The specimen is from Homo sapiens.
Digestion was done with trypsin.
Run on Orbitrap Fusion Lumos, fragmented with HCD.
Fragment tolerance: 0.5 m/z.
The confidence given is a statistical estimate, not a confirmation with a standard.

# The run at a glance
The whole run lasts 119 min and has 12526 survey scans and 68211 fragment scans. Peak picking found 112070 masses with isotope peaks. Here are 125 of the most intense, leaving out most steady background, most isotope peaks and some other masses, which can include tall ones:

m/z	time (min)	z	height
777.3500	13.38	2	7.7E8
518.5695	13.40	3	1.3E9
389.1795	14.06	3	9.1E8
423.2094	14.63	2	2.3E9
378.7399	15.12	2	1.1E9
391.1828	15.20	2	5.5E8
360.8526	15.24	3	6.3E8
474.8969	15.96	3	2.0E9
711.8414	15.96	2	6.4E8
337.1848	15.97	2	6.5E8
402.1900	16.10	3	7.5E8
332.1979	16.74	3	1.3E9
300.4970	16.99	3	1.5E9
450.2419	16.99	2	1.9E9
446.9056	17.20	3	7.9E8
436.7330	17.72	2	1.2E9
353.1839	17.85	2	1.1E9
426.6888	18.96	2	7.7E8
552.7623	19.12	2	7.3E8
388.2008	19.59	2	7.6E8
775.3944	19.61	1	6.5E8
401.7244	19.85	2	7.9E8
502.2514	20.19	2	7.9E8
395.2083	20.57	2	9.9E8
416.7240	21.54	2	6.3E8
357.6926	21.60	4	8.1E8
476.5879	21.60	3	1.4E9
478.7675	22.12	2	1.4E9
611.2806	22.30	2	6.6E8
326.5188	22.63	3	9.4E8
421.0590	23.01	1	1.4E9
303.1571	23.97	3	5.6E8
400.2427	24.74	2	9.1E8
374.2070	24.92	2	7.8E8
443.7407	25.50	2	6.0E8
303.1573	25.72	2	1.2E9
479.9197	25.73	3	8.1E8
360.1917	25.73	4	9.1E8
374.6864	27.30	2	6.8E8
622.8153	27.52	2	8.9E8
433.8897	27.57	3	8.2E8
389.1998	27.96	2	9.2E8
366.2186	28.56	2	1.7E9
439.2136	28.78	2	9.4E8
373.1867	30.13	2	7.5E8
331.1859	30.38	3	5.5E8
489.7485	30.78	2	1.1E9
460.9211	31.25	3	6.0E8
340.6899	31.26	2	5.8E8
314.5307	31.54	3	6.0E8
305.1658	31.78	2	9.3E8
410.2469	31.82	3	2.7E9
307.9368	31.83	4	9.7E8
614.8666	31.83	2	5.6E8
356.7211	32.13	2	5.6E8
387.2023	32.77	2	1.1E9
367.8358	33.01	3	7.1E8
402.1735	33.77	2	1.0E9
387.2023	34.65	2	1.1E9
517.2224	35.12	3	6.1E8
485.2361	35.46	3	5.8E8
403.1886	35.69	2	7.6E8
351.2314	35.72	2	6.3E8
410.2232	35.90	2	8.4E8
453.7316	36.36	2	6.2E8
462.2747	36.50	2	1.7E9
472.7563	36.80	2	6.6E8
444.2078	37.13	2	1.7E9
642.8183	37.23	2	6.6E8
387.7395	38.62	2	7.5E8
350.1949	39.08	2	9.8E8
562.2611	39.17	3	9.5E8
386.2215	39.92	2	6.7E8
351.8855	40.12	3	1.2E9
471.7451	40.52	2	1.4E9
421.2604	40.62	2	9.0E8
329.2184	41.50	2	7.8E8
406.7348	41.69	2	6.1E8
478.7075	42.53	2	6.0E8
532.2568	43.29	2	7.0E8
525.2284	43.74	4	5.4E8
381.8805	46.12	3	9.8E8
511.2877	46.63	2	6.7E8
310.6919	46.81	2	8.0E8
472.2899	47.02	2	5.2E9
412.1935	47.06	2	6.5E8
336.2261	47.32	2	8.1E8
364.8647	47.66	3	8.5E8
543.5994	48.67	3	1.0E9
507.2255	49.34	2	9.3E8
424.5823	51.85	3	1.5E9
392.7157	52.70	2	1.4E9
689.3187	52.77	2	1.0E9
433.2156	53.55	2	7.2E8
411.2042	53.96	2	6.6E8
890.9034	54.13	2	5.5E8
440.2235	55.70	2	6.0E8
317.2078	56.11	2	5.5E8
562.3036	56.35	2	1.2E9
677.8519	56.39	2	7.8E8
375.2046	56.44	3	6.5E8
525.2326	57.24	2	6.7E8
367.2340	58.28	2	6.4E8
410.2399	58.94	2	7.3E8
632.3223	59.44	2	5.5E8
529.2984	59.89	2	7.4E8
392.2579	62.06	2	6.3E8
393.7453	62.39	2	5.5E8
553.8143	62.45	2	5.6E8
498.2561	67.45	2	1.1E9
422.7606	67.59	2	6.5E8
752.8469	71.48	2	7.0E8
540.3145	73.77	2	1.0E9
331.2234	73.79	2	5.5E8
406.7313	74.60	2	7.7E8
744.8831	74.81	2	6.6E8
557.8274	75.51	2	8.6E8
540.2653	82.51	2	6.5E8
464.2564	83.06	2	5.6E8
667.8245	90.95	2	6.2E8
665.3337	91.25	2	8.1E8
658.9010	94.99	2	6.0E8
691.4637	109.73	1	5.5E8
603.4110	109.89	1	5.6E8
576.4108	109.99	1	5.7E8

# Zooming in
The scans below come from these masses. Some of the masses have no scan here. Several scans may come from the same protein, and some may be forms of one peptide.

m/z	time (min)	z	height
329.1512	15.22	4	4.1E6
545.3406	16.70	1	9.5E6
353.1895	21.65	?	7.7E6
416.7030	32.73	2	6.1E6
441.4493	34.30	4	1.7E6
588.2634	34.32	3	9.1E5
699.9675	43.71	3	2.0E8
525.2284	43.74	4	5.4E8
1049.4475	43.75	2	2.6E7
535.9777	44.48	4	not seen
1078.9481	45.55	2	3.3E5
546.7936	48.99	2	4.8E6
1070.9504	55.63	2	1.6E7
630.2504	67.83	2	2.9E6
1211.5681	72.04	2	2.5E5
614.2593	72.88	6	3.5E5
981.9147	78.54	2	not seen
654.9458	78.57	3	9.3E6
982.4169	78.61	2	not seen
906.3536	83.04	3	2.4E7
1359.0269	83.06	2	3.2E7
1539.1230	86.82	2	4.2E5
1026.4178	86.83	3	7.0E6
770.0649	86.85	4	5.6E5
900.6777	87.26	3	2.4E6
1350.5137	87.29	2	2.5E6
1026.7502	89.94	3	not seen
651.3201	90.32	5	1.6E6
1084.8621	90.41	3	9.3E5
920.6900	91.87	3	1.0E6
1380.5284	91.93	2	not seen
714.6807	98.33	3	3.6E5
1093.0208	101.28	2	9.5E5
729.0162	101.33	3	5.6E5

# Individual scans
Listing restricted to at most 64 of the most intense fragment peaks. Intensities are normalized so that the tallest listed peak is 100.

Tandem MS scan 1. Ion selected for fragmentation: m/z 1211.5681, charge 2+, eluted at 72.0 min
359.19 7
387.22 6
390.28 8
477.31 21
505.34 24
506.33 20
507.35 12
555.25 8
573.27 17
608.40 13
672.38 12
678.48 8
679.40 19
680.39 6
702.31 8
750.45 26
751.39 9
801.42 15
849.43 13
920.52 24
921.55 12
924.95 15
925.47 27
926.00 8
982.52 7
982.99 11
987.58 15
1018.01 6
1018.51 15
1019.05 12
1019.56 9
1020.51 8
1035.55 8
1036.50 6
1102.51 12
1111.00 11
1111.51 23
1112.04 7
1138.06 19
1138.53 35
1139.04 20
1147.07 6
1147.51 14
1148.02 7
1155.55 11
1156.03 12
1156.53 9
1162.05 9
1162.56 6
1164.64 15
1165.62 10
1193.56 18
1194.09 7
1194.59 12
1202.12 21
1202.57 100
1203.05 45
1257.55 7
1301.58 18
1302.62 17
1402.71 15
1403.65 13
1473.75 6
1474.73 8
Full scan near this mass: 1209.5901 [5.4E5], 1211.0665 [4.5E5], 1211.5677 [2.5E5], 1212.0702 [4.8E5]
Ion assignments: 390.28 = y3 | 477.31 = y4 | 608.40 = y5 | 679.40 = y6 | 750.45 = y7 | 849.43 = y8 | 920.52 = y9 | 1035.55 = y10 | 1164.64 = y11 | 1301.58 = y12 | 1402.71 = y13 | 1473.75 = y14 | 924.95 = y17^2 | 982.52 = y18^2 | 1018.01 = y19^2 | 1111.00 = y21^2 | 387.22 = b4 | 573.27 = b6 | 672.38 = b7 | 801.42 = b8 | 1019.56 = b10 | 1257.55 = b12 | 1138.06 = b22^2 | 555.25 = b6-H2O | 1102.51 = b11-H2O | 359.19 = a4 | 1202.12 = precursor-H2O^2 | 1203.05 = precursor-NH3^2 | 680.39 = y6 M+1 | 751.39 = y7 M+1 | 921.55 = y9 M+1 | 1020.51 = b10 M+1 | 1036.50 = y10 M+1 | 1165.62 = y11 M+1 | 1302.62 = y12 M+1 | 1403.65 = y13 M+1
Assignment: VTGEADVEFATHEDAVAAMSKDK via the M+1 peak
Estimated probability: 90%
Alternatives: VTGEADVEFATHEDAVAAM[+15.9949]AKDK via the M+1 peak (10%)
Protein: Heterogeneous nuclear ribonucleoprotein H (HNRNPH1, P31943)

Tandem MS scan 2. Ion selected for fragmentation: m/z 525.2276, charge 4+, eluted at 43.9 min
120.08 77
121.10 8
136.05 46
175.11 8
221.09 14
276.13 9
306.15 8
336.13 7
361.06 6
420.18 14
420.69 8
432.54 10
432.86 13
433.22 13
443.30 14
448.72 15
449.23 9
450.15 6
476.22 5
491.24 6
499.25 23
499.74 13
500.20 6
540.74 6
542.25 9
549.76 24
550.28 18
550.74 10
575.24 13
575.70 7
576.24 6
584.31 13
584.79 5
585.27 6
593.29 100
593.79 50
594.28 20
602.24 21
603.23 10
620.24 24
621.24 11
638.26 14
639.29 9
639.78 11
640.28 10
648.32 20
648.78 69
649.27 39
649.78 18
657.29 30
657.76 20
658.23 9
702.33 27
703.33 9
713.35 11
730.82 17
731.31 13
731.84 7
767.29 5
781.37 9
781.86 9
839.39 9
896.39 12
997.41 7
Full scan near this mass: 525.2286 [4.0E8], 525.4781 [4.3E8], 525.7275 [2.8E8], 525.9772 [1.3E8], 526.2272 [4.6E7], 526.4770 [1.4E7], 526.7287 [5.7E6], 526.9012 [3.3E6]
Ion assignments: 175.11 = y1 | 306.15 = y2 | 443.30 = y3 | 542.25 = y4 | 702.33 = y5 | 839.39 = y6 | 420.18 = y6^2 | 896.39 = y7 | 997.41 = y8 | 499.25 = y8^2 | 549.76 = y9^2 | 593.29 = y10^2 | 657.29 = y11^2 | 730.82 = y12^2 | 781.37 = y13^2 | 221.09 = b2 | 336.13 = b3 | 638.26 = b7 | 602.24 = b12^2 | 540.74 = y9-H2O^2 | 620.24 = b7-H2O | 767.29 = b8-H2O | 120.08 = imm. F | 136.05 = imm. Y | 621.24 = b7-H2O M+1 | 703.33 = y5 M+1
Assignment: YGDGGSTFQSTTGHC[+57.0215]VHMR
Estimated probability: 99%
Protein: Heterogeneous nuclear ribonucleoprotein H (HNRNPH1, P31943)

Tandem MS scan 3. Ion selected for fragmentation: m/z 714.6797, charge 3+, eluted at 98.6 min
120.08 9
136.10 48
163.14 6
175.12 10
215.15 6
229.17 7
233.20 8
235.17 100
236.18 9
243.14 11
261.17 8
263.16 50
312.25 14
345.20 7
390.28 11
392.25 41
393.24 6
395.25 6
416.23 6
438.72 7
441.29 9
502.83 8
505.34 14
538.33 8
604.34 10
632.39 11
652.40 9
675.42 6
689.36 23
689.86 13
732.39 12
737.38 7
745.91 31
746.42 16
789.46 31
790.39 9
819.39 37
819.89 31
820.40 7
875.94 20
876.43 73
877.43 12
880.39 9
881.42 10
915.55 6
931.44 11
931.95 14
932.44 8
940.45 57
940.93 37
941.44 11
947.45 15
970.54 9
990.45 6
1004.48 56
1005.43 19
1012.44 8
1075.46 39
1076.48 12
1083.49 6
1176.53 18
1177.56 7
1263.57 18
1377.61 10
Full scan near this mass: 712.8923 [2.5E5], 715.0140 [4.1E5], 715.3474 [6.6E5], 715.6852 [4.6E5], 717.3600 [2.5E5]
Ion assignments: 175.12 = y1 | 312.25 = y2 | 441.29 = y3 | 604.34 = y4 | 675.42 = y5 | 732.39 = y6 | 789.46 = y7 | 395.25 = y7^2 | 876.43 = y8 | 438.72 = y8^2 | 947.45 = y9 | 1004.48 = y10 | 502.83 = y10^2 | 1075.46 = y11 | 538.33 = y11^2 | 1176.53 = y12 | 1263.57 = y13 | 632.39 = y13^2 | 1377.61 = y14 | 689.36 = y14^2 | 745.91 = y15^2 | 819.39 = y16^2 | 875.94 = y17^2 | 940.45 = y18^2 | 990.45 = y19^2 | 263.16 = b2 | 392.25 = b3 | 505.34 = b4 | 652.40 = b5 | 931.44 = y18-H2O^2 | 235.17 = a2 | 120.08 = imm. F | 136.10 = imm. Y | 393.24 = b3 M+1 | 790.39 = y7 M+1 | 877.43 = y8 M+1 | 1005.43 = y10 M+1 | 1076.48 = y11 M+1
Assignment: YVELFLNSTAGASGGAYEHR
Estimated probability: 99%
Protein: Heterogeneous nuclear ribonucleoprotein H (HNRNPH1, P31943)

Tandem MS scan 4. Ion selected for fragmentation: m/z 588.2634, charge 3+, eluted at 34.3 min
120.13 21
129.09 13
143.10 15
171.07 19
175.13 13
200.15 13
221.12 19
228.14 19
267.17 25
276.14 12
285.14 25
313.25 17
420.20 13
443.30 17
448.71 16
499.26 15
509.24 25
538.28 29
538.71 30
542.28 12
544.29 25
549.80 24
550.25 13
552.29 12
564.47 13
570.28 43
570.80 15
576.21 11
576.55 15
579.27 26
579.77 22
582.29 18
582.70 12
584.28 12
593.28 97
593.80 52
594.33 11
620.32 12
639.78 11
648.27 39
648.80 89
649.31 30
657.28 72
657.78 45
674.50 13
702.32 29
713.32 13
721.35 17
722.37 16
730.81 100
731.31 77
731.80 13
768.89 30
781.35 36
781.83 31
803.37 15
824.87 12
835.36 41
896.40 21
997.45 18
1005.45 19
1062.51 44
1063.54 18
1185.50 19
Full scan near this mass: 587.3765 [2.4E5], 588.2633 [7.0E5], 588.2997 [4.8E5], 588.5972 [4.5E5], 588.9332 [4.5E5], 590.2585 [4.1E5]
Against scan 2, the neutral mass is about 335.11 Da lighter. The peaks in common include scan 2's y7, y8, y8^2, y9^2, y10^2, y11^2, y12^2 and y13^2.
Ion assignments: 175.13 = y1 | 443.30 = y3 | 542.28 = y4 | 702.32 = y5 | 420.20 = y6^2 | 896.40 = y7 | 448.71 = y7^2 | 997.45 = y8 | 499.26 = y8^2 | 549.80 = y9^2 | 1185.50 = y10 | 593.28 = y10^2 | 657.28 = y11^2 | 730.81 = y12^2 | 781.35 = y13^2 | 824.87 = y14^2 | 285.14 = b4-H2O | 648.27 = b7-NH3 or y11-H2O^2 | 582.29 = precursor-H2O^3 | 120.13 = imm. F
Assignment: GGSTFQSTTGHC[+57.0215]VHMR
Estimated probability: 99%
Protein: Heterogeneous nuclear ribonucleoprotein H (HNRNPH1, P31943)

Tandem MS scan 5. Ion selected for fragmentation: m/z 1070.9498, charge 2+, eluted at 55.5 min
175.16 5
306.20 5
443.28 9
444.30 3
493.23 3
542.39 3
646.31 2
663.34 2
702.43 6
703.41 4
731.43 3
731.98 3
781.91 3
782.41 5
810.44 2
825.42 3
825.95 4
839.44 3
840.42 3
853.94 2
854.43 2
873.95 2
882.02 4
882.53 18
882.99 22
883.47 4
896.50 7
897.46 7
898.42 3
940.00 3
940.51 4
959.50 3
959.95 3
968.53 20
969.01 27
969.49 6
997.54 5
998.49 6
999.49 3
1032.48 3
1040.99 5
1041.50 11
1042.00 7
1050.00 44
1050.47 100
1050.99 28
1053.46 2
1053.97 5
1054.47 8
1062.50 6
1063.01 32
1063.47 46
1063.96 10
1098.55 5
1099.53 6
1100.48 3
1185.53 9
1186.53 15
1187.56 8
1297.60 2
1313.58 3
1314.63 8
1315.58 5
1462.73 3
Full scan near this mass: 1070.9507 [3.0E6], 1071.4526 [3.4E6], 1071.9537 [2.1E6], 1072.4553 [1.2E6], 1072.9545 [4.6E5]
Ion assignments: 175.16 = y1 | 306.20 = y2 | 443.28 = y3 | 542.39 = y4 | 702.43 = y5 | 839.44 = y6 | 896.50 = y7 | 997.54 = y8 | 1098.55 = y9 | 1185.53 = y10 | 1313.58 = y11 | 882.02 = y16^2 | 493.23 = b5 | 663.34 = b7-H2O | 810.44 = b8-H2O | 444.30 = y3 M+1
Assignment: [+43.0058]-YGDGGSTFQSTTGHC[+57.0215]VHMR
Estimated probability: 35%
Protein: Heterogeneous nuclear ribonucleoprotein H (HNRNPH1, P31943), if the peptide is right

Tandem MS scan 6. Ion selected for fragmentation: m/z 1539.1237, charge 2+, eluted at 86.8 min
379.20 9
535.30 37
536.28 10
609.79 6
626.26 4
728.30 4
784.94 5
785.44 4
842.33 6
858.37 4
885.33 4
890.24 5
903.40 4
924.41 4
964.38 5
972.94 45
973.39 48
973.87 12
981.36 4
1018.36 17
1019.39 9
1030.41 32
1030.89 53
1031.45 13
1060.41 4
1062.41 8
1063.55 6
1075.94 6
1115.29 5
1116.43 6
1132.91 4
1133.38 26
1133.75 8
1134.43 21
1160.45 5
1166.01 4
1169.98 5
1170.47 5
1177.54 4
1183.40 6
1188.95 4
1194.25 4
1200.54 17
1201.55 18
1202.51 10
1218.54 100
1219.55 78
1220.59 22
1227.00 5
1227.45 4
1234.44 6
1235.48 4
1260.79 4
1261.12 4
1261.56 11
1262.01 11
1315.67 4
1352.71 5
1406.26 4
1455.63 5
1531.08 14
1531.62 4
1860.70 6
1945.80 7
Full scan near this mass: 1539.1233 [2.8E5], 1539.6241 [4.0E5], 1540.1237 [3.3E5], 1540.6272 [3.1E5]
Ion assignments: 379.20 = y3 | 535.30 = y4 | 1218.54 = y11 | 973.39 = y17^2 | 1030.89 = y18^2 | 626.26 = b7 | 903.40 = b10 | 1018.36 = b11 | 1133.38 = b12 | 924.41 = y8-NH3 | 981.36 = y9-NH3 | 1200.54 = y11-H2O | 1201.55 = y11-NH3 | 1315.67 = y12-H2O | 1160.45 = y20-H2O^2 | 1188.95 = y21-H2O^2 | 885.33 = b10-H2O | 1115.29 = b12-H2O | 1531.08 = precursor-NH3^2 | 536.28 = y4 M+1 | 1019.39 = b11 M+1 | 1202.51 = y11-NH3 M+1 | 1219.55 = y11 M+1
Assignment: GAYGGGYGGYDDYNGYNDGYGFGSDRFGR
Estimated probability: 90%
Protein: Heterogeneous nuclear ribonucleoprotein H (HNRNPH1, P31943)

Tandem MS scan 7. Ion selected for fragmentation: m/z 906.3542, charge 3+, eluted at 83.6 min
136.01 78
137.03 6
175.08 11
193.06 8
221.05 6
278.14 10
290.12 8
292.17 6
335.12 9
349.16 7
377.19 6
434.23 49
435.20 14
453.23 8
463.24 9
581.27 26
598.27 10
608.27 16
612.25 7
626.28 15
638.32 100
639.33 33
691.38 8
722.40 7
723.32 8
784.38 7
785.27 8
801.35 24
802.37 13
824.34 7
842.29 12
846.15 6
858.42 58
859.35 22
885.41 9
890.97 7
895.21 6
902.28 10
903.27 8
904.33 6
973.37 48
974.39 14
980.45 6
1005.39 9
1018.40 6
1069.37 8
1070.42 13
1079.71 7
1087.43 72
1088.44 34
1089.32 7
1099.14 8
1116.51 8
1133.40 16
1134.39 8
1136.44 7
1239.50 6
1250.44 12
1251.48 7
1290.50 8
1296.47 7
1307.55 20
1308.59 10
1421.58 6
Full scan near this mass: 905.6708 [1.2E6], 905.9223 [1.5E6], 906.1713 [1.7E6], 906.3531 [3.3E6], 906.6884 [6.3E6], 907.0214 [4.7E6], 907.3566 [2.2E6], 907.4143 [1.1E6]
Compared with scan 6, the neutral mass is about 360.19 Da lighter. Shared peaks include scan 6's b7, b11 and b12. Shifted by that mass: scan 6's y4 to 175.08 (y1 here), y11 to 858.42 (y8 here).
Ion assignments: 175.08 = y1 | 290.12 = y2 | 377.19 = y3 | 434.23 = y4 | 581.27 = y5 | 638.32 = y6 | 801.35 = y7 | 858.42 = y8 | 973.37 = y9 | 1087.43 = y10 | 1250.44 = y11 | 1307.55 = y12 | 1421.58 = y13 | 292.17 = b3 | 349.16 = b4 | 463.24 = b6 | 626.28 = b7 | 1018.40 = b11 | 1133.40 = b12 | 1296.47 = b13 | 1070.42 = y10-NH3 | 1290.50 = y12-NH3 | 980.45 = y17-H2O^2 | 608.27 = b7-H2O | 722.40 = b9-H2O | 723.32 = b9-NH3 | 885.41 = b10-H2O | 598.27 = a7 | 1069.37 = b21^2 or y10-H2O | 136.01 = imm. Y | 435.20 = y4 M+1 | 639.33 = y6 M+1 | 802.37 = y7 M+1 | 859.35 = y8 M+1 | 974.39 = y9 M+1 | 1088.44 = y10 M+1 | 1134.39 = b12 M+1 | 1251.48 = y11 M+1 | 1308.59 = y12 M+1
Assignment: GAYGGGYGGYDDYNGYNDGYGFGSDR
Estimated probability: 99%
Protein: Heterogeneous nuclear ribonucleoprotein H (HNRNPH1, P31943)

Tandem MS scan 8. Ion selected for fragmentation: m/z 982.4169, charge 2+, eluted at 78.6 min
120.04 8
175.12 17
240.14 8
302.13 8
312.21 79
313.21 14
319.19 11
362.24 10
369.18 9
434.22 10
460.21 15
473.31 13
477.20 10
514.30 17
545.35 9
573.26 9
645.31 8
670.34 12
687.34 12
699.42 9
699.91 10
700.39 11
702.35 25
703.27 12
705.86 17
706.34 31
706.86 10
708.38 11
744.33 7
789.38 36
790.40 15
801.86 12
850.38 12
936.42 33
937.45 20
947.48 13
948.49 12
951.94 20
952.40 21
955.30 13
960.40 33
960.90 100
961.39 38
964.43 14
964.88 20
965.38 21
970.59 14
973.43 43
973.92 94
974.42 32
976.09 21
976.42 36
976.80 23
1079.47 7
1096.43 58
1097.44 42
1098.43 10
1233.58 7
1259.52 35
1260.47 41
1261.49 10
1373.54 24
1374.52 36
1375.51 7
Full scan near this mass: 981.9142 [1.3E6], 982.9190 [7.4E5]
Ion assignments: 175.12 = y1 | 312.21 = y2 | 514.30 = y4 | 645.31 = y5 | 702.35 = y6 | 789.38 = y7 | 936.42 = y8 | 1096.43 = y9 | 1259.52 = y10 | 1374.52 = y11 | 744.33 = y12^2 | 801.86 = y13^2 | 1079.47 = y9-NH3 | 687.34 = b6-NH3 | 850.38 = b7-NH3 | 1233.58 = a10 | 703.27 = y6 M+1 | 790.40 = y7 M+1 | 937.45 = y8 M+1 | 1097.44 = y9 M+1 | 1375.51 = y11 M+1
Assignment: FGRDLN[+0.9840]YC[+57.0215]FSGMSDHR via the M+1 peak
Estimated probability: 85%
Protein: Heterogeneous nuclear ribonucleoprotein H (HNRNPH1, P31943) (or a close relative)

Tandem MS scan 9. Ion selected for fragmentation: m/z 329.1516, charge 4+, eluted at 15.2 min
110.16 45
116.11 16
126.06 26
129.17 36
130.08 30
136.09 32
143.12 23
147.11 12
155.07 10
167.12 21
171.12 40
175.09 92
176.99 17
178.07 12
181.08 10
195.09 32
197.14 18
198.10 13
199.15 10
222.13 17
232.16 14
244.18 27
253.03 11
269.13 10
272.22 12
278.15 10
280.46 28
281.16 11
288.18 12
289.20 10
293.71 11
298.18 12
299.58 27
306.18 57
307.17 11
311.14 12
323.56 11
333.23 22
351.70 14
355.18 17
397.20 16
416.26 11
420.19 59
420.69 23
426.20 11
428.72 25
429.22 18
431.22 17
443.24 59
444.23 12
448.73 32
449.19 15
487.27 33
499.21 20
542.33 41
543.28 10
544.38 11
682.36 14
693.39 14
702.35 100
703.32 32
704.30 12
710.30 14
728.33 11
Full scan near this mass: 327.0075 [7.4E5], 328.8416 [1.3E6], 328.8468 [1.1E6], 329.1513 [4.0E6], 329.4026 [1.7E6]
Relative to scan 4, this peptide measures about 449.19 Da lighter. Recurring here: scan 4's y1, y3, y4, y5, y6^2, y7^2 and y8^2.
Ion assignments: 175.09 = y1 | 306.18 = y2 | 443.24 = y3 | 542.33 = y4 | 702.35 = y5 | 351.70 = y5^2 | 420.19 = y6^2 | 448.73 = y7^2 | 499.21 = y8^2 | 288.18 = y2-H2O | 426.20 = y3-NH3 | 110.16 = imm. H | 444.23 = y3 M+1 | 543.28 = y4 M+1 | 703.32 = y5 M+1
Assignment: QSTTGHC[+57.0215]VHMR
Estimated probability: 99%
Protein: Heterogeneous nuclear ribonucleoprotein H (HNRNPH1, P31943) (or a close relative)

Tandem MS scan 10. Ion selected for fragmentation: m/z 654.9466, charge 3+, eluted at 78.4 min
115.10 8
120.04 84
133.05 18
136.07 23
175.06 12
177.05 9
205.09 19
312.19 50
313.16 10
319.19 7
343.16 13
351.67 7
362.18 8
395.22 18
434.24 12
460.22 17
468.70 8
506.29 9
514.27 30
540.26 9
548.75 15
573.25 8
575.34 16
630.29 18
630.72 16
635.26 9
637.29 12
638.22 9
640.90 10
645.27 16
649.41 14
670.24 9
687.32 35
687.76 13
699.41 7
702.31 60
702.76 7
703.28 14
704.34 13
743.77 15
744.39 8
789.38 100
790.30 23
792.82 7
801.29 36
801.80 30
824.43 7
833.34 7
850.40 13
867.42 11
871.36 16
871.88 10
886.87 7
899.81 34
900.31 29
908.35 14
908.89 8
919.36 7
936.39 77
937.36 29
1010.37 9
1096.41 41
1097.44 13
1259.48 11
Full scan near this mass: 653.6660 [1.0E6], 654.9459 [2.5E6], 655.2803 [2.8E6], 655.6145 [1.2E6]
Ion assignments: 175.06 = y1 | 312.19 = y2 | 514.27 = y4 | 645.27 = y5 | 702.31 = y6 | 351.67 = y6^2 | 789.38 = y7 | 395.22 = y7^2 | 936.39 = y8 | 468.70 = y8^2 | 1096.41 = y9 | 548.75 = y9^2 | 1259.48 = y10 | 630.29 = y10^2 | 687.32 = y11^2 | 743.77 = y12^2 | 801.29 = y13^2 | 908.35 = y15^2 | 205.09 = b2 | 362.18 = b3 | 867.42 = b7 | 434.24 = b7^2 | 919.36 = y8-NH3 | 573.25 = b5-NH3 | 850.40 = b7-NH3 | 1010.37 = b8-NH3 | 177.05 = a2 | 120.04 = imm. F | 136.07 = imm. Y | 790.30 = y7 M+1 | 937.36 = y8 M+1 | 1097.44 = y9 M+1
Assignment: FGR[+0.9840]DLNYC[+57.0215]FSGMSDHR
Estimated probability: 90%
Protein: Heterogeneous nuclear ribonucleoprotein H (HNRNPH1, P31943) (or a close relative)

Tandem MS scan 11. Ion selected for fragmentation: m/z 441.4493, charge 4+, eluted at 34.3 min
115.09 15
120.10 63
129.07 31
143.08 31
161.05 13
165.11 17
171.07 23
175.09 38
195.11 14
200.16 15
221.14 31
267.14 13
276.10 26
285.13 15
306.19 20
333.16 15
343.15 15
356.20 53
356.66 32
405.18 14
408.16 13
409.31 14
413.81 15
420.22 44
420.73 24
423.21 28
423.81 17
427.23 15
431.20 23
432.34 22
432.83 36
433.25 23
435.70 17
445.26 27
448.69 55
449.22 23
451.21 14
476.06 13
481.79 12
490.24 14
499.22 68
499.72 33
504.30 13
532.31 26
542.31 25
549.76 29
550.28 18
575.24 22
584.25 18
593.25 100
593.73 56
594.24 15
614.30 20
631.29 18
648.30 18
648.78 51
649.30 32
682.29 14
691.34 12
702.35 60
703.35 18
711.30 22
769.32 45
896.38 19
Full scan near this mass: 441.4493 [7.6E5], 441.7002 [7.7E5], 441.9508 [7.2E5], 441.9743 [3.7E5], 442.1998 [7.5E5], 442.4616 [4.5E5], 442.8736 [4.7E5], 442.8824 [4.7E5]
Same neutral mass as scan 4, at another charge and at about the same time. The peaks in common include that scan's y4, y5, y6^2, y7, y7^2, y8^2, y9^2 and y10^2.
Ion assignments: 175.09 = y1 | 306.19 = y2 | 542.31 = y4 | 702.35 = y5 | 420.22 = y6^2 | 896.38 = y7 | 448.69 = y7^2 | 499.22 = y8^2 | 549.76 = y9^2 | 593.25 = y10^2 | 115.09 = b2 | 285.13 = b4-H2O | 648.30 = b7-NH3 or y11-H2O^2 | 120.10 = imm. F | 703.35 = y5 M+1
Assignment: GGSTFQSTTGHC[+57.0215]VHMR
Estimated probability: 99%
Protein: Heterogeneous nuclear ribonucleoprotein H (HNRNPH1, P31943)

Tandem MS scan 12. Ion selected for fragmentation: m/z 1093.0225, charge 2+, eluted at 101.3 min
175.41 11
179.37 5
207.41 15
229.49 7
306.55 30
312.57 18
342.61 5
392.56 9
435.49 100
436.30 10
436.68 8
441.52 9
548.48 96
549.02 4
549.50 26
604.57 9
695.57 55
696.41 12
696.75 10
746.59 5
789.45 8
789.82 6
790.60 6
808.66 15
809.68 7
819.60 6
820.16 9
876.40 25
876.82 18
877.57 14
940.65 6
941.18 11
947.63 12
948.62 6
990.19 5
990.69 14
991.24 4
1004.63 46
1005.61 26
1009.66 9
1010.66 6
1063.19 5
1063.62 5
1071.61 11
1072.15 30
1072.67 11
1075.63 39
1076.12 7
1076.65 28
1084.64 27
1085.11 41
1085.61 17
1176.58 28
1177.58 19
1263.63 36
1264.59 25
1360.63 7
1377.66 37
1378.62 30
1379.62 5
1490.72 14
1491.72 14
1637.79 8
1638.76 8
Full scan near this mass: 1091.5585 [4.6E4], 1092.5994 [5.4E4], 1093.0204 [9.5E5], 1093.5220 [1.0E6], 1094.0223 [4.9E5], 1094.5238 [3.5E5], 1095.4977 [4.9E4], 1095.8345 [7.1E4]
Relative to scan 3, this peptide measures about 43.01 Da heavier. Recurring here: that scan's y10, y11, y12, y13, y14, y16^2, y18^2 and y19^2. Shifted by that mass: that scan's b2 to 306.55, b3 to 435.49, b4 to 548.48, b5 to 695.57.
Ion assignments: 175.41 = y1 | 312.57 = y2 | 441.52 = y3 | 604.57 = y4 | 789.45 = y7 | 947.63 = y9 | 1004.63 = y10 | 1075.63 = y11 | 1176.58 = y12 | 1263.63 = y13 | 1377.66 = y14 | 1490.72 = y15 | 1637.79 = y16 | 819.60 = y16^2 | 940.65 = y18^2 | 990.19 = y19^2 | 207.41 = b1 | 306.55 = b2 | 435.49 = b3 | 548.48 = b4 | 695.57 = b5 | 808.66 = b6 | 1009.66 = b8 | 1360.63 = y14-NH3 | 179.37 = a1 | 876.40 = y8 or y17^2 | 436.30 = b3 M+1 | 696.41 = b5 M+1 | 809.68 = b6 M+1 | 948.62 = y9 M+1 | 1005.61 = y10 M+1 | 1010.66 = b8 M+1 | 1177.58 = y12 M+1 | 1264.59 = y13 M+1 | 1378.62 = y14 M+1 | 1491.72 = y15 M+1 | 1638.76 = y16 M+1
Assignment: [+43.0058]-YVELFLNSTAGASGGAYEHR
Estimated probability: 90%
Protein: Heterogeneous nuclear ribonucleoprotein H (HNRNPH1, P31943)

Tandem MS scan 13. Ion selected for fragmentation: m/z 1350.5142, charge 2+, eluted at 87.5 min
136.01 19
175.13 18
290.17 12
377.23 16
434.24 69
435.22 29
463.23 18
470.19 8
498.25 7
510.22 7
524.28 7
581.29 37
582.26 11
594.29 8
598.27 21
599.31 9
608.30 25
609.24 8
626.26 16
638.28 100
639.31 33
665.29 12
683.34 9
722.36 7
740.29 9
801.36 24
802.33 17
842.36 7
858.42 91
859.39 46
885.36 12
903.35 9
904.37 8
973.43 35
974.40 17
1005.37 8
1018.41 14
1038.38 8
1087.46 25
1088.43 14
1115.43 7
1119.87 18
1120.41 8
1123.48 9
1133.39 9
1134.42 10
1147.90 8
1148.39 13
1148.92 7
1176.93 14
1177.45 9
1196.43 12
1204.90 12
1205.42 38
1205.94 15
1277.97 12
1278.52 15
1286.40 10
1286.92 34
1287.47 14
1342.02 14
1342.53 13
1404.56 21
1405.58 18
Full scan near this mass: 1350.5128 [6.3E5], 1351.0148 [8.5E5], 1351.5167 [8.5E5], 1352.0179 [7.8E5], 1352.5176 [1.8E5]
Relative to scan 7, the neutral mass is about 17.03 Da lighter. Shared peaks include that scan's y3, y4, y5, y6, y7, y8, y9 and y10. Moved by the same mass: that scan's y13 to 1404.56.
Ion assignments: 175.13 = y1 | 290.17 = y2 | 377.23 = y3 | 434.24 = y4 | 581.29 = y5 | 638.28 = y6 | 801.36 = y7 | 858.42 = y8 | 973.43 = y9 | 1087.46 = y10 | 1404.56 = y13 | 1038.38 = y19^2 | 1147.90 = y21^2 | 1176.93 = y22^2 | 1205.42 = y23^2 | 1286.92 = y24^2 | 463.23 = b6 | 626.26 = b7 | 683.34 = b8 | 740.29 = b9 | 903.35 = b10 | 1018.41 = b11 | 1133.39 = b12 | 608.30 = b7-H2O | 665.29 = b8-H2O | 722.36 = b9-H2O | 885.36 = b10-H2O | 1115.43 = b12-H2O | 1278.52 = b13-H2O | 598.27 = a7 | 136.01 = imm. Y | 582.26 = y5 M+1 | 639.31 = y6 M+1 | 859.39 = y8 M+1 | 974.40 = y9 M+1 | 1088.43 = y10 M+1 | 1405.58 = y13 M+1
Assignment: GAYGGGYGGYDDYN[-17.0265]GYNDGYGFGSDR
Estimated probability: 65%
Protein: Heterogeneous nuclear ribonucleoprotein H (HNRNPH1, P31943), if the peptide is right

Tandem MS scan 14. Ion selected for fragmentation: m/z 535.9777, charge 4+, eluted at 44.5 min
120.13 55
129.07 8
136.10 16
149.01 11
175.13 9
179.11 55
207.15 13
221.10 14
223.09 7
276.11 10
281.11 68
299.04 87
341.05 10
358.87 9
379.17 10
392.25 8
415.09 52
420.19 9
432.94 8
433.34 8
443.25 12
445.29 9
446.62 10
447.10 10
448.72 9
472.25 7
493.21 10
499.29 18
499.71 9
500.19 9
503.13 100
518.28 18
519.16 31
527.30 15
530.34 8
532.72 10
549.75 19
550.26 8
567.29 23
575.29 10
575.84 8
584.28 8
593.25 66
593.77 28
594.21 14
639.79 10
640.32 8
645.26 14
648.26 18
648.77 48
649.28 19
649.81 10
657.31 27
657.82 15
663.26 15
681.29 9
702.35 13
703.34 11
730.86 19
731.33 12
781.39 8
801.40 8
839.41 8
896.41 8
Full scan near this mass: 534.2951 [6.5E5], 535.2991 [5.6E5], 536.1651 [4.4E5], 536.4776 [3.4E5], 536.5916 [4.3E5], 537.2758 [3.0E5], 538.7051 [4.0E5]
Compared with scan 2, this peptide measures about 43.00 Da heavier. Recurring here: scan 2's y6^2, y7, y8^2, y9^2, y10^2, y11^2, y12^2 and y13^2. Moved by the same mass: that scan's b3 to 379.17, b7 to 681.29.
Ion assignments: 175.13 = y1 | 443.25 = y3 | 702.35 = y5 | 839.41 = y6 | 420.19 = y6^2 | 896.41 = y7 | 448.72 = y7^2 | 499.29 = y8^2 | 549.75 = y9^2 | 593.25 = y10^2 | 657.31 = y11^2 | 730.86 = y12^2 | 781.39 = y13^2 | 207.15 = b1 | 379.17 = b3 | 493.21 = b5 | 681.29 = b7 | 584.28 = y10-H2O^2 | 663.26 = b7-H2O | 179.11 = a1 | 120.13 = imm. F | 136.10 = imm. Y
Assignment: [+43.0058]-YGDGGSTFQSTTGHC[+57.0215]VHMR
Estimated probability: 75%
Protein: Heterogeneous nuclear ribonucleoprotein H (HNRNPH1, P31943), if the peptide is right

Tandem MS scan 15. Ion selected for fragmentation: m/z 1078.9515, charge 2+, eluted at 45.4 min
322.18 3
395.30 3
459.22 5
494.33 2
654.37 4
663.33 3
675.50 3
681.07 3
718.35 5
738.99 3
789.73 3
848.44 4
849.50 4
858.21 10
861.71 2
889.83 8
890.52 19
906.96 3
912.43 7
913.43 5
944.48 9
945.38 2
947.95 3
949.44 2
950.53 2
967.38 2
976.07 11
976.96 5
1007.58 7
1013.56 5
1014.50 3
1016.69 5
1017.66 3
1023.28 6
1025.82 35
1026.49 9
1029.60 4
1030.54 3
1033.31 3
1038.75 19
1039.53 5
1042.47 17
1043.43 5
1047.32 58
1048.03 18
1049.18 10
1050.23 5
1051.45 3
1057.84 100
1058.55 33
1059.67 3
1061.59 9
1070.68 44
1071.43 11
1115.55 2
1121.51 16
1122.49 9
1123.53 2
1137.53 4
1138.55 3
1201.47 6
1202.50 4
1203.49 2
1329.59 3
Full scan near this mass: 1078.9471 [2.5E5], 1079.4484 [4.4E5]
Ion assignments: 322.18 = y2 | 459.22 = y3 | 718.35 = y5 | 912.43 = y7 | 1013.56 = y8 | 1201.47 = y10 | 1329.59 = y11 | 738.99 = y12^2 | 976.07 = y18^2 | 663.33 = b7-H2O | 1026.49 = b10-NH3 | 913.43 = y7 M+1 | 1014.50 = y8 M+1 | 1202.50 = y10 M+1
Assignment: [+43.0058]-YGDGGSTFQSTTGHC[+57.0215]VHM[+15.9949]R
Estimated probability: 85%
Protein: Heterogeneous nuclear ribonucleoprotein H (HNRNPH1, P31943)

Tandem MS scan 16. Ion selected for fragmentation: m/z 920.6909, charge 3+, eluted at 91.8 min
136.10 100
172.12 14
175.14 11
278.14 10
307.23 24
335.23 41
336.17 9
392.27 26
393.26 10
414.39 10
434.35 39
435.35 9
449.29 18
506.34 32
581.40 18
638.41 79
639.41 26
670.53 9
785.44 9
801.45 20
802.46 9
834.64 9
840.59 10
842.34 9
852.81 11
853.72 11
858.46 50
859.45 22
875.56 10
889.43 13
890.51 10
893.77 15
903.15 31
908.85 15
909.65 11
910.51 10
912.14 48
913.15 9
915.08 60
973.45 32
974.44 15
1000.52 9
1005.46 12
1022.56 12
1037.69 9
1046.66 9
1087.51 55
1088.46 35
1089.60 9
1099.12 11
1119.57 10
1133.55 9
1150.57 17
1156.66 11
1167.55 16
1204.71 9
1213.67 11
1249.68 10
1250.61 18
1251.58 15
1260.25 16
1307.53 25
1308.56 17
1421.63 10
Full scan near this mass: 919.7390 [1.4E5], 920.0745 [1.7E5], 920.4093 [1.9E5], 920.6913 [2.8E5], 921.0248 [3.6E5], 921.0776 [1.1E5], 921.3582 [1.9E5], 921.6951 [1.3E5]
Compared with scan 7, the neutral mass is about 43.01 Da heavier. Shared peaks include that scan's y6, y7, y8, y9, y10, y11, y12 and y13. Shifted by that mass: scan 7's b3 to 335.23, b4 to 392.27, b6 to 506.34.
Ion assignments: 175.14 = y1 | 434.35 = y4 | 581.40 = y5 | 638.41 = y6 | 801.45 = y7 | 858.46 = y8 | 973.45 = y9 | 1087.51 = y10 | 1250.61 = y11 | 1307.53 = y12 | 1421.63 = y13 | 1046.66 = y19^2 | 1156.66 = y21^2 | 1213.67 = y23^2 | 172.12 = b2 | 335.23 = b3 | 392.27 = b4 | 449.29 = b5 | 506.34 = b6 | 670.53 = b13^2 | 1037.69 = y19-H2O^2 | 1204.71 = y23-H2O^2 | 307.23 = a3 | 915.08 = precursor-H2O^3 | 136.10 = imm. Y | 393.26 = b4 M+1 | 435.35 = y4 M+1 | 639.41 = y6 M+1 | 802.46 = y7 M+1 | 859.45 = y8 M+1 | 974.44 = y9 M+1 | 1088.46 = y10 M+1 | 1251.58 = y11 M+1 | 1308.56 = y12 M+1
Assignment: [+43.0058]-GAYGGGYGGYDDYNGYNDGYGFGSDR
Estimated probability: 90%
Protein: Heterogeneous nuclear ribonucleoprotein H (HNRNPH1, P31943)

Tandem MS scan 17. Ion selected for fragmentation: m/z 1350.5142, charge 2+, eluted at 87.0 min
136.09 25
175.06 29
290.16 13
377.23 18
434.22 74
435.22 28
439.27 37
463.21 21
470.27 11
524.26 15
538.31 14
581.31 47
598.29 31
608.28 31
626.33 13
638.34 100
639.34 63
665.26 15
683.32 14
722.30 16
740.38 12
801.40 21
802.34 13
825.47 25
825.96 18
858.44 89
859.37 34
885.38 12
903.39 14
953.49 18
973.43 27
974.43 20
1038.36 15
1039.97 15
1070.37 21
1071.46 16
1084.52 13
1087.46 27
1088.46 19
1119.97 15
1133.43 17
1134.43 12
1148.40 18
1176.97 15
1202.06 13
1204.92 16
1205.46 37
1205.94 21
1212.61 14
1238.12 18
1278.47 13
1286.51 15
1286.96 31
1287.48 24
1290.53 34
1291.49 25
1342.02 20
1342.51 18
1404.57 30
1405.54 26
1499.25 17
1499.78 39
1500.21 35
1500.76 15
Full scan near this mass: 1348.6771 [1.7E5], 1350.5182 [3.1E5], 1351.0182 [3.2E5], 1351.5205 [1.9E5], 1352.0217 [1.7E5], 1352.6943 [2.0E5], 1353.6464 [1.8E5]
Ion assignments: 175.06 = y1 | 290.16 = y2 | 377.23 = y3 | 434.22 = y4 | 581.31 = y5 | 638.34 = y6 | 801.40 = y7 | 858.44 = y8 | 973.43 = y9 | 1070.37 = y10 | 1290.53 = y12 | 1404.57 = y13 | 1204.92 = y23^2 | 1286.96 = y24^2 | 463.21 = b6 | 626.33 = b7 | 683.32 = b8 | 740.38 = b9 | 903.39 = b10 | 1133.43 = b12 | 608.28 = b7-H2O | 665.26 = b8-H2O | 722.30 = b9-H2O | 885.38 = b10-H2O | 1278.47 = b13-H2O | 598.29 = a7 | 136.09 = imm. Y | 802.34 = y7 M+1 | 859.37 = y8 M+1 | 974.43 = y9 M+1 | 1071.46 = y10 M+1 | 1134.43 = b12 M+1 | 1291.49 = y12 M+1 | 1405.54 = y13 M+1
Assignment: GAYGGGYGGYDDYNGYN[-17.0265]DGYGFGSDR
Estimated probability: 45%
Alternatives: GAYGGGYGGYDDYN[-17.0265]GYNDGYGFGSDR (25%)
Protein: Heterogeneous nuclear ribonucleoprotein H (HNRNPH1, P31943), if the peptide is right

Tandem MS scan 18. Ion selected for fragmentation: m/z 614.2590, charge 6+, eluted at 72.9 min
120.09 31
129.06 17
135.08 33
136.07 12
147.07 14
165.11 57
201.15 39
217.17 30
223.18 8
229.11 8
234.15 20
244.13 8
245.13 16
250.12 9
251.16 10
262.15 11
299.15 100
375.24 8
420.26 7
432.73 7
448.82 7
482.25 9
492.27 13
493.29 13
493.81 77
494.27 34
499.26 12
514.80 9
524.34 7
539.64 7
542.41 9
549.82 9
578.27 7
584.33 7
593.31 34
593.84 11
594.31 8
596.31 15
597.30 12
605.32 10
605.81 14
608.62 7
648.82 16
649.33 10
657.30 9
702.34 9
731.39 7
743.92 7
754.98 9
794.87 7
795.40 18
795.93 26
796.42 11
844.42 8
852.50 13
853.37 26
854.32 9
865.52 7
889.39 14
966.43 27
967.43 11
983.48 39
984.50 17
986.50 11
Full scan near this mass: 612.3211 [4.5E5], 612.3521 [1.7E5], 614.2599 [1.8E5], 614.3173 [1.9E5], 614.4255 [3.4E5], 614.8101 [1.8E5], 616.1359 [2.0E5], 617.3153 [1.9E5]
Relative to scan 2, the neutral mass is about 1582.63 Da heavier. Recurring here: that scan's y4, y5, y6^2, y8^2, y9^2, y10^2 and y11^2.
Ion assignments: 542.41 = y4 | 702.34 = y5 | 420.26 = y6^2 | 448.82 = y7^2 | 499.26 = y8^2 | 549.82 = y9^2 | 593.31 = y10^2 | 657.30 = y11^2 | 853.37 = y15^2 | 229.11 = b2 | 524.34 = y4-H2O | 649.33 = b5-NH3 | 795.40 = b6-H2O | 201.15 = a2 | 120.09 = imm. F
Assignment: DLNYC[+57.0215]FSGMSDHRYGDGGSTFQSTTGHC[+57.0215]VHMR
Estimated probability: 90%
Protein: Heterogeneous nuclear ribonucleoprotein H (HNRNPH1, P31943)

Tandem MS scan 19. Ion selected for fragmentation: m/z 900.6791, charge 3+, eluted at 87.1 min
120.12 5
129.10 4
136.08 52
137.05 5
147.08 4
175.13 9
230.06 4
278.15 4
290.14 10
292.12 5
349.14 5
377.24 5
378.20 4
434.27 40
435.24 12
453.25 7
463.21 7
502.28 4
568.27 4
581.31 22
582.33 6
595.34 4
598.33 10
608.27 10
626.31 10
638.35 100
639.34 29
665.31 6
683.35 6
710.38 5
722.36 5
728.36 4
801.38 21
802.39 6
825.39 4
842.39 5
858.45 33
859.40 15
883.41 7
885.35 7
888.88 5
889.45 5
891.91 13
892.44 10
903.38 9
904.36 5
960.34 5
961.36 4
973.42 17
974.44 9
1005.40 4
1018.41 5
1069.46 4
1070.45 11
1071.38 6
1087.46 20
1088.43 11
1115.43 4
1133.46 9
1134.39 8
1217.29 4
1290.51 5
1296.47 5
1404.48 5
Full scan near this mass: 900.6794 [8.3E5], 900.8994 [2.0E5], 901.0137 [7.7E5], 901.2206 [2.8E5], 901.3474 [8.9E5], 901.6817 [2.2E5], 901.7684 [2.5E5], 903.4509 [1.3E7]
Compared with scan 7, the neutral mass is about 17.03 Da lighter. Recurring here: scan 7's y3, y4, y5, y6, y7, y8, y9 and y10. Moved by the same mass: that scan's y13 to 1404.48.
Ion assignments: 175.13 = y1 | 290.14 = y2 | 377.24 = y3 | 434.27 = y4 | 581.31 = y5 | 638.35 = y6 | 801.38 = y7 | 858.45 = y8 | 973.42 = y9 | 1087.46 = y10 | 1404.48 = y13 | 129.10 = b2 | 292.12 = b3 | 349.14 = b4 | 463.21 = b6 | 626.31 = b7 | 683.35 = b8 | 903.38 = b10 | 1018.41 = b11 | 1133.46 = b12 | 1296.47 = b13 | 1069.46 = y10-H2O | 1070.45 = y10-NH3 | 1290.51 = y12-NH3 | 608.27 = b7-H2O | 665.31 = b8-H2O | 722.36 = b9-H2O | 885.35 = b10-H2O | 1115.43 = b12-H2O | 598.33 = a7 | 120.12 = imm. F | 136.08 = imm. Y | 582.33 = y5 M+1 | 639.34 = y6 M+1 | 802.39 = y7 M+1 | 859.40 = y8 M+1 | 904.36 = b10 M+1 | 974.44 = y9 M+1 | 1071.38 = y10-NH3 M+1 | 1088.43 = y10 M+1 | 1134.39 = b12 M+1
Assignment: GAYGGGYGGYDDYN[-17.0265]GYNDGYGFGSDR
Estimated probability: 60%
Alternatives: GAYGGGYGGYDDYNGYN[-17.0265]DGYGFGSDR (5%)
Protein: Heterogeneous nuclear ribonucleoprotein H (HNRNPH1, P31943), if the peptide is right

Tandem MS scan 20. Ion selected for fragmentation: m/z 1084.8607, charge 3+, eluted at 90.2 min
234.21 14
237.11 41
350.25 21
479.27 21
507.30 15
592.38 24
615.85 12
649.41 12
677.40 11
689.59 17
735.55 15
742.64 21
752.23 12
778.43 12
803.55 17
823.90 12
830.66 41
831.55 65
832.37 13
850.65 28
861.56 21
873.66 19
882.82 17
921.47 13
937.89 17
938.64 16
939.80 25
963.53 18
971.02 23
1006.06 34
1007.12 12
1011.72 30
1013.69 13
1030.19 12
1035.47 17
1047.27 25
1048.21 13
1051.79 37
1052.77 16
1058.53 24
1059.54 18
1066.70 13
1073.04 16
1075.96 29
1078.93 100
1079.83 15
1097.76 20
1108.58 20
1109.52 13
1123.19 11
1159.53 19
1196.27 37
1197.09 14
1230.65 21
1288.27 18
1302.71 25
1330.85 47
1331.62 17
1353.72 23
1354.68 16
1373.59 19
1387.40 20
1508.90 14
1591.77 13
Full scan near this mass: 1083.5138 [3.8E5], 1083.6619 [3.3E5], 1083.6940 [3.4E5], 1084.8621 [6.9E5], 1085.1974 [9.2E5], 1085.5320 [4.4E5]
Ion assignments: 234.21 = y2 | 507.30 = y5 | 677.40 = y7 | 921.47 = y9 | 1058.53 = y10 | 1159.53 = y11 | 1230.65 = y12 | 615.85 = y12^2 | 689.59 = y13^2 | 803.55 = y15^2 | 1196.27 = y23^2 | 1330.85 = y26^2 | 1387.40 = y27^2 | 1006.06 = y29^3 | 1051.79 = y30^3 | 237.11 = b2 | 350.25 = b3 | 479.27 = b4 | 592.38 = b5 | 649.41 = b6 | 861.56 = b8 | 823.90 = b16^2 | 873.66 = b17^2 | 937.89 = b18^2 | 1011.72 = b19^2 | 1047.27 = b20^2 | 1097.76 = b21^2 | 1288.27 = b24^2 | 1373.59 = b26^2 | 939.80 = b27^3 | 1078.93 = precursor-H2O^3 | 1059.54 = y10 M+1
Assignment: VHIEIGPDGRVTGEADVEFATHEDAVAAMSK via the M+1 peak
Estimated probability: 90%
Alternatives: VHIEIGPDGRVTGEADVEFATHEDAVAAM[+15.9949]AK via the M+1 peak (5%)
Protein: Heterogeneous nuclear ribonucleoprotein H (HNRNPH1, P31943)

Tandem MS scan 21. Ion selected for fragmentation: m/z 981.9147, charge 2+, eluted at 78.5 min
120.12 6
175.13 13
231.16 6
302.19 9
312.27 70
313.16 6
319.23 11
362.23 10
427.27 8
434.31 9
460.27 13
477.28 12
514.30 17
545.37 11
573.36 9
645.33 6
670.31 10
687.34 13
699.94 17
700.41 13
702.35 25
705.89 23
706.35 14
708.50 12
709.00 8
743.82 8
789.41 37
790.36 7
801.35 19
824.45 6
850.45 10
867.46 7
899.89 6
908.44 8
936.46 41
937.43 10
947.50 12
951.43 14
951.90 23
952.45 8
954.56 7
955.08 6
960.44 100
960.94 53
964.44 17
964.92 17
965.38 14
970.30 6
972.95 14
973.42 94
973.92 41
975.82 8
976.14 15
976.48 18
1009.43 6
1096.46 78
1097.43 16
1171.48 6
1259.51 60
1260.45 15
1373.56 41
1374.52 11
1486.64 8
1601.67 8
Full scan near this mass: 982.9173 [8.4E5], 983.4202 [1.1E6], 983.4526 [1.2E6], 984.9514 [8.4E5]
The same neutral mass as scan 10, at another charge and at about the same time. Recurring here: scan 10's y6, y7, y8, y9, y10, y12^2, y13^2 and y15^2.
Ion assignments: 175.13 = y1 | 312.27 = y2 | 427.27 = y3 | 514.30 = y4 | 645.33 = y5 | 702.35 = y6 | 789.41 = y7 | 936.46 = y8 | 1096.46 = y9 | 1259.51 = y10 | 1373.56 = y11 | 1486.64 = y12 | 743.82 = y12^2 | 1601.67 = y13 | 801.35 = y13^2 | 908.44 = y15^2 | 362.23 = b3 | 477.28 = b4 | 867.46 = b7 | 460.27 = b4-NH3 | 573.36 = b5-NH3 | 687.34 = b6-NH3 | 850.45 = b7-NH3 | 1009.43 = b8-H2O | 972.95 = precursor-H2O^2 | 790.36 = y7 M+1 | 937.43 = y8 M+1 | 1097.43 = y9 M+1 | 1260.45 = y10 M+1 | 1374.52 = y11 M+1
Assignment: FGR[+0.9840]DLNYC[+57.0215]FSGMSDHR
Estimated probability: 90%
Protein: Heterogeneous nuclear ribonucleoprotein H (HNRNPH1, P31943) (or a close relative)

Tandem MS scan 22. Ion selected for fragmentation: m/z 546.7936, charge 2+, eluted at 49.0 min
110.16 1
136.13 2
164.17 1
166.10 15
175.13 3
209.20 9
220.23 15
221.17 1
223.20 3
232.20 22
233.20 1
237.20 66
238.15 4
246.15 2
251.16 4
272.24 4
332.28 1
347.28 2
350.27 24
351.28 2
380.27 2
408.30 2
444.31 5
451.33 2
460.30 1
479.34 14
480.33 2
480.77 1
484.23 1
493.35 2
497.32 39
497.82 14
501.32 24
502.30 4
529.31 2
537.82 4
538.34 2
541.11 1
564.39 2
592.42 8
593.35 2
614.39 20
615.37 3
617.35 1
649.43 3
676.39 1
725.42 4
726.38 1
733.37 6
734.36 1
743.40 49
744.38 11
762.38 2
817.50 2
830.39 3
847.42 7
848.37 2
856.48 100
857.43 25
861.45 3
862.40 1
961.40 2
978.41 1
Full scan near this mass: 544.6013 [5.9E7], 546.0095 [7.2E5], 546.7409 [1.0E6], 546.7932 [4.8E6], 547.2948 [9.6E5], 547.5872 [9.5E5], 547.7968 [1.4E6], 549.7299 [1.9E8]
Ion assignments: 175.13 = y1 | 232.20 = y2 | 347.28 = y3 | 444.31 = y4 | 501.32 = y5 | 251.16 = y5^2 | 614.39 = y6 | 743.40 = y7 | 856.48 = y8 | 497.32 = y9^2 | 237.20 = b2 | 350.27 = b3 | 479.34 = b4 | 592.42 = b5 | 649.43 = b6 | 861.45 = b8 | 725.42 = y7-H2O | 209.20 = a2 | 564.39 = a5 | 537.82 = precursor-H2O^2 | 110.16 = imm. H | 351.28 = b3 M+1 | 480.33 = b4 M+1 | 502.30 = y5 M+1 | 593.35 = b5 M+1 | 615.37 = y6 M+1 | 744.38 = y7 M+1 | 857.43 = y8 M+1 | 862.40 = b8 M+1
Assignment: VHIEIGPDGR
Estimated probability: 99%
Protein: Heterogeneous nuclear ribonucleoprotein H (HNRNPH1, P31943) (or a close relative)

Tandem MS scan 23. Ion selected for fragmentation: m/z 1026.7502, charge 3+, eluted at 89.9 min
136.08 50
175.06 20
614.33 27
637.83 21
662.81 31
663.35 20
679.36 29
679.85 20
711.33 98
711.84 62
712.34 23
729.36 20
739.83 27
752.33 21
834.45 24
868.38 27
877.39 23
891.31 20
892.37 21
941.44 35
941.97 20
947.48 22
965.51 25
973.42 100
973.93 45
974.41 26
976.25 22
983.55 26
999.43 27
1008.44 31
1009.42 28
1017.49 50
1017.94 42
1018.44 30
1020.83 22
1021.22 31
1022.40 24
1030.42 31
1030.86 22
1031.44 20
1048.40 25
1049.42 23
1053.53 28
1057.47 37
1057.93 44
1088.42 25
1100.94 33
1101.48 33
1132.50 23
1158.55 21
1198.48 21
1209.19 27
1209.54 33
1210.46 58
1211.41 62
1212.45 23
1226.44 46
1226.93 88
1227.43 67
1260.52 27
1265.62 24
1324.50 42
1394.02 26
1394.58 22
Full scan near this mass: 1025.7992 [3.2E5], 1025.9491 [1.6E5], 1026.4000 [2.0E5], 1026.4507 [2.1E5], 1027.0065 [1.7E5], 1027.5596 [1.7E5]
Ion assignments: 175.06 = y1 | 941.44 = y8 | 834.45 = y15^2 | 973.42 = y17^2 | 1030.86 = y18^2 | 1088.42 = y19^2 | 1198.48 = y21^2 | 1226.93 = y22^2 | 1394.02 = y26^2 | 1020.83 = precursor-H2O^3 | 136.08 = imm. Y
Assignment: GAYGGGYGGYDDYN[+0.9840]GYNDGYGFGSDRFGR
Estimated probability: 35%
Protein: Heterogeneous nuclear ribonucleoprotein H (HNRNPH1, P31943), if the peptide is right

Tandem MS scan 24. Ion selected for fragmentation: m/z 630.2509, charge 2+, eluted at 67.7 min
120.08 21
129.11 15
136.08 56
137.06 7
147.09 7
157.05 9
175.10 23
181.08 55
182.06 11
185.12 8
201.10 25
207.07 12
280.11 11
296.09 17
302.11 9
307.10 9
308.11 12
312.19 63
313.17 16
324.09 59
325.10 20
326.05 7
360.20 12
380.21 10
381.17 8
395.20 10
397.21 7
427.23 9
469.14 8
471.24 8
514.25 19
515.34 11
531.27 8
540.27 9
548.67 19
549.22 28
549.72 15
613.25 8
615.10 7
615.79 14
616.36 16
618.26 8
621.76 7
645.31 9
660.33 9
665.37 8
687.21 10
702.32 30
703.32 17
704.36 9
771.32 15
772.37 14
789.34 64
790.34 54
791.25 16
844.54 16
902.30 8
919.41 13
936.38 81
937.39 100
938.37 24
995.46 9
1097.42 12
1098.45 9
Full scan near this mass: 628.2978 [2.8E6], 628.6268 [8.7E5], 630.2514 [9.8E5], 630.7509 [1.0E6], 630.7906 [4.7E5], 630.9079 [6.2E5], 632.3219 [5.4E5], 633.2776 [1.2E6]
Relative to scan 21, this peptide measures about 703.33 Da lighter. The peaks in common include scan 21's y1, y2, y3, y4, y5, y6, y7 and y8.
Ion assignments: 175.10 = y1 | 312.19 = y2 | 427.23 = y3 | 514.25 = y4 | 645.31 = y5 | 702.32 = y6 | 789.34 = y7 | 395.20 = y7^2 | 936.38 = y8 | 469.14 = y8^2 | 324.09 = b2 | 471.24 = b3 | 615.10 = b5 | 157.05 = y1-H2O | 771.32 = y7-H2O | 919.41 = y8-NH3 | 296.09 = a2 | 120.08 = imm. F | 703.32 = y6 M+1
Assignment: YC[+57.0215]FSGMSDHR
Estimated probability: 99%
Protein: Heterogeneous nuclear ribonucleoprotein H (HNRNPH1, P31943) (or a close relative)

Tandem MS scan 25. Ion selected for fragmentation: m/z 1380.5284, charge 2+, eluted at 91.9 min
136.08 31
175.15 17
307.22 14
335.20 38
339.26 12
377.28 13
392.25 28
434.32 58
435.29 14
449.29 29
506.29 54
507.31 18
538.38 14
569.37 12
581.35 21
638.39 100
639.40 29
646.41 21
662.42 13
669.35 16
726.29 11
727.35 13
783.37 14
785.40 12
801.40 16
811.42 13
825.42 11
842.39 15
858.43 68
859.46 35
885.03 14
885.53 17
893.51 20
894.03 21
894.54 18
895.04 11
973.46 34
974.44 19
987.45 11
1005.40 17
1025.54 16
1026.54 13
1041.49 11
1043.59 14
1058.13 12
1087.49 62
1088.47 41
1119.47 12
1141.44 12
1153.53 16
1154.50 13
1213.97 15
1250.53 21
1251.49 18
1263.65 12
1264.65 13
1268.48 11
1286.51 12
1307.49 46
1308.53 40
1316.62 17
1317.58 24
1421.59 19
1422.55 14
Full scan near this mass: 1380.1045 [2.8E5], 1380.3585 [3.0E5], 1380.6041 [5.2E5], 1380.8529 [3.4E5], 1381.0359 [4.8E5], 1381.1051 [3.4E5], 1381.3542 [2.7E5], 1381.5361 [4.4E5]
The same neutral mass as scan 16, in a different charge state and at about the same time. Shared peaks include scan 16's y6, y7, y8, y9, y10, y11, y12 and y13.
Ion assignments: 175.15 = y1 | 377.28 = y3 | 434.32 = y4 | 581.35 = y5 | 638.39 = y6 | 801.40 = y7 | 858.43 = y8 | 973.46 = y9 | 1087.49 = y10 | 1250.53 = y11 | 1307.49 = y12 | 1421.59 = y13 | 335.20 = b3 | 392.25 = b4 | 449.29 = b5 | 506.29 = b6 | 669.35 = b7 | 726.29 = b8 | 783.37 = b9 | 307.22 = a3 | 136.08 = imm. Y | 435.29 = y4 M+1 | 507.31 = b6 M+1 | 639.40 = y6 M+1 | 859.46 = y8 M+1 | 974.44 = y9 M+1 | 1088.47 = y10 M+1 | 1251.49 = y11 M+1 | 1308.53 = y12 M+1 | 1422.55 = y13 M+1
Assignment: [+43.0058]-GAYGGGYGGYDDYNGYNDGYGFGSDR
Estimated probability: 90%
Protein: Heterogeneous nuclear ribonucleoprotein H (HNRNPH1, P31943)

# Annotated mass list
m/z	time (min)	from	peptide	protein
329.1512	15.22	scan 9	QSTTGHC[+57.0215]VHMR	HNRNPH1 (or a close relative)
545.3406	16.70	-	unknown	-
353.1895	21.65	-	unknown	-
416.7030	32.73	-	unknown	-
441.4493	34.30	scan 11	GGSTFQSTTGHC[+57.0215]VHMR	HNRNPH1
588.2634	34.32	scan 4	GGSTFQSTTGHC[+57.0215]VHMR	HNRNPH1
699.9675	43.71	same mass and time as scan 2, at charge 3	YGDGGSTFQSTTGHC[+57.0215]VHMR	HNRNPH1
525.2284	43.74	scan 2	YGDGGSTFQSTTGHC[+57.0215]VHMR	HNRNPH1
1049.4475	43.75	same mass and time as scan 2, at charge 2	YGDGGSTFQSTTGHC[+57.0215]VHMR	HNRNPH1
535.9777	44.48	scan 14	[+43.0058]-YGDGGSTFQSTTGHC[+57.0215]VHMR (uncertain)	HNRNPH1, if the peptide is right
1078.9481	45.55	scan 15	[+43.0058]-YGDGGSTFQSTTGHC[+57.0215]VHM[+15.9949]R	HNRNPH1
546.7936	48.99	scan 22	VHIEIGPDGR	HNRNPH1 (or a close relative)
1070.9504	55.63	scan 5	[+43.0058]-YGDGGSTFQSTTGHC[+57.0215]VHMR (only a guess)	HNRNPH1, if the peptide is right
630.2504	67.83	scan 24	YC[+57.0215]FSGMSDHR	HNRNPH1 (or a close relative)
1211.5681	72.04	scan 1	VTGEADVEFATHEDAVAAMSKDK via the M+1 peak	HNRNPH1
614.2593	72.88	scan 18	DLNYC[+57.0215]FSGMSDHRYGDGGSTFQSTTGHC[+57.0215]VHMR	HNRNPH1
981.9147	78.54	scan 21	FGR[+0.9840]DLNYC[+57.0215]FSGMSDHR	HNRNPH1 (or a close relative)
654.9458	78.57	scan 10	FGR[+0.9840]DLNYC[+57.0215]FSGMSDHR	HNRNPH1 (or a close relative)
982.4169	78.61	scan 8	FGRDLN[+0.9840]YC[+57.0215]FSGMSDHR via the M+1 peak	HNRNPH1 (or a close relative)
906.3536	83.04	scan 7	GAYGGGYGGYDDYNGYNDGYGFGSDR	HNRNPH1
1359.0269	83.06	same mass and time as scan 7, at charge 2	GAYGGGYGGYDDYNGYNDGYGFGSDR	HNRNPH1
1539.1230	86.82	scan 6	GAYGGGYGGYDDYNGYNDGYGFGSDRFGR	HNRNPH1
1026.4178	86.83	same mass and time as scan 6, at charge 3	GAYGGGYGGYDDYNGYNDGYGFGSDRFGR	HNRNPH1
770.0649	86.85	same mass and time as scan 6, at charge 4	GAYGGGYGGYDDYNGYNDGYGFGSDRFGR	HNRNPH1
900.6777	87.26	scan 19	GAYGGGYGGYDDYN[-17.0265]GYNDGYGFGSDR (uncertain)	HNRNPH1, if the peptide is right
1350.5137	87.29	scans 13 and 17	GAYGGGYGGYDDYN[-17.0265]GYNDGYGFGSDR (uncertain)	HNRNPH1, if the peptide is right
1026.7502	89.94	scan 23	GAYGGGYGGYDDYN[+0.9840]GYNDGYGFGSDRFGR (only a guess)	HNRNPH1, if the peptide is right
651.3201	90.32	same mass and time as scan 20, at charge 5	VHIEIGPDGRVTGEADVEFATHEDAVAAMSK via the M+1 peak	HNRNPH1
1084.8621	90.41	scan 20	VHIEIGPDGRVTGEADVEFATHEDAVAAMSK via the M+1 peak	HNRNPH1
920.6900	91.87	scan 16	[+43.0058]-GAYGGGYGGYDDYNGYNDGYGFGSDR	HNRNPH1
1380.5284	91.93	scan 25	[+43.0058]-GAYGGGYGGYDDYNGYNDGYGFGSDR	HNRNPH1
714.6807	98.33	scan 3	YVELFLNSTAGASGGAYEHR	HNRNPH1
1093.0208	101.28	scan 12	[+43.0058]-YVELFLNSTAGASGGAYEHR	HNRNPH1
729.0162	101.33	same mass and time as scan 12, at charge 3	[+43.0058]-YVELFLNSTAGASGGAYEHR	HNRNPH1

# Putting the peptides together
- Scans 1, 2, 3, 4, 6, 7, 8, 9, 10, 11, 12, 15, 16, 18, 20, 21, 22, 24 and 25: 12 peptides of Heterogeneous nuclear ribonucleoprotein H (HNRNPH1, P31943). These scans cover residues 234-294, 317-349 and 356-375 of its 449 residues. 4 of the peptides could also come from a close relative. Scans 5, 13, 14, 17, 19 and 23 may belong here too.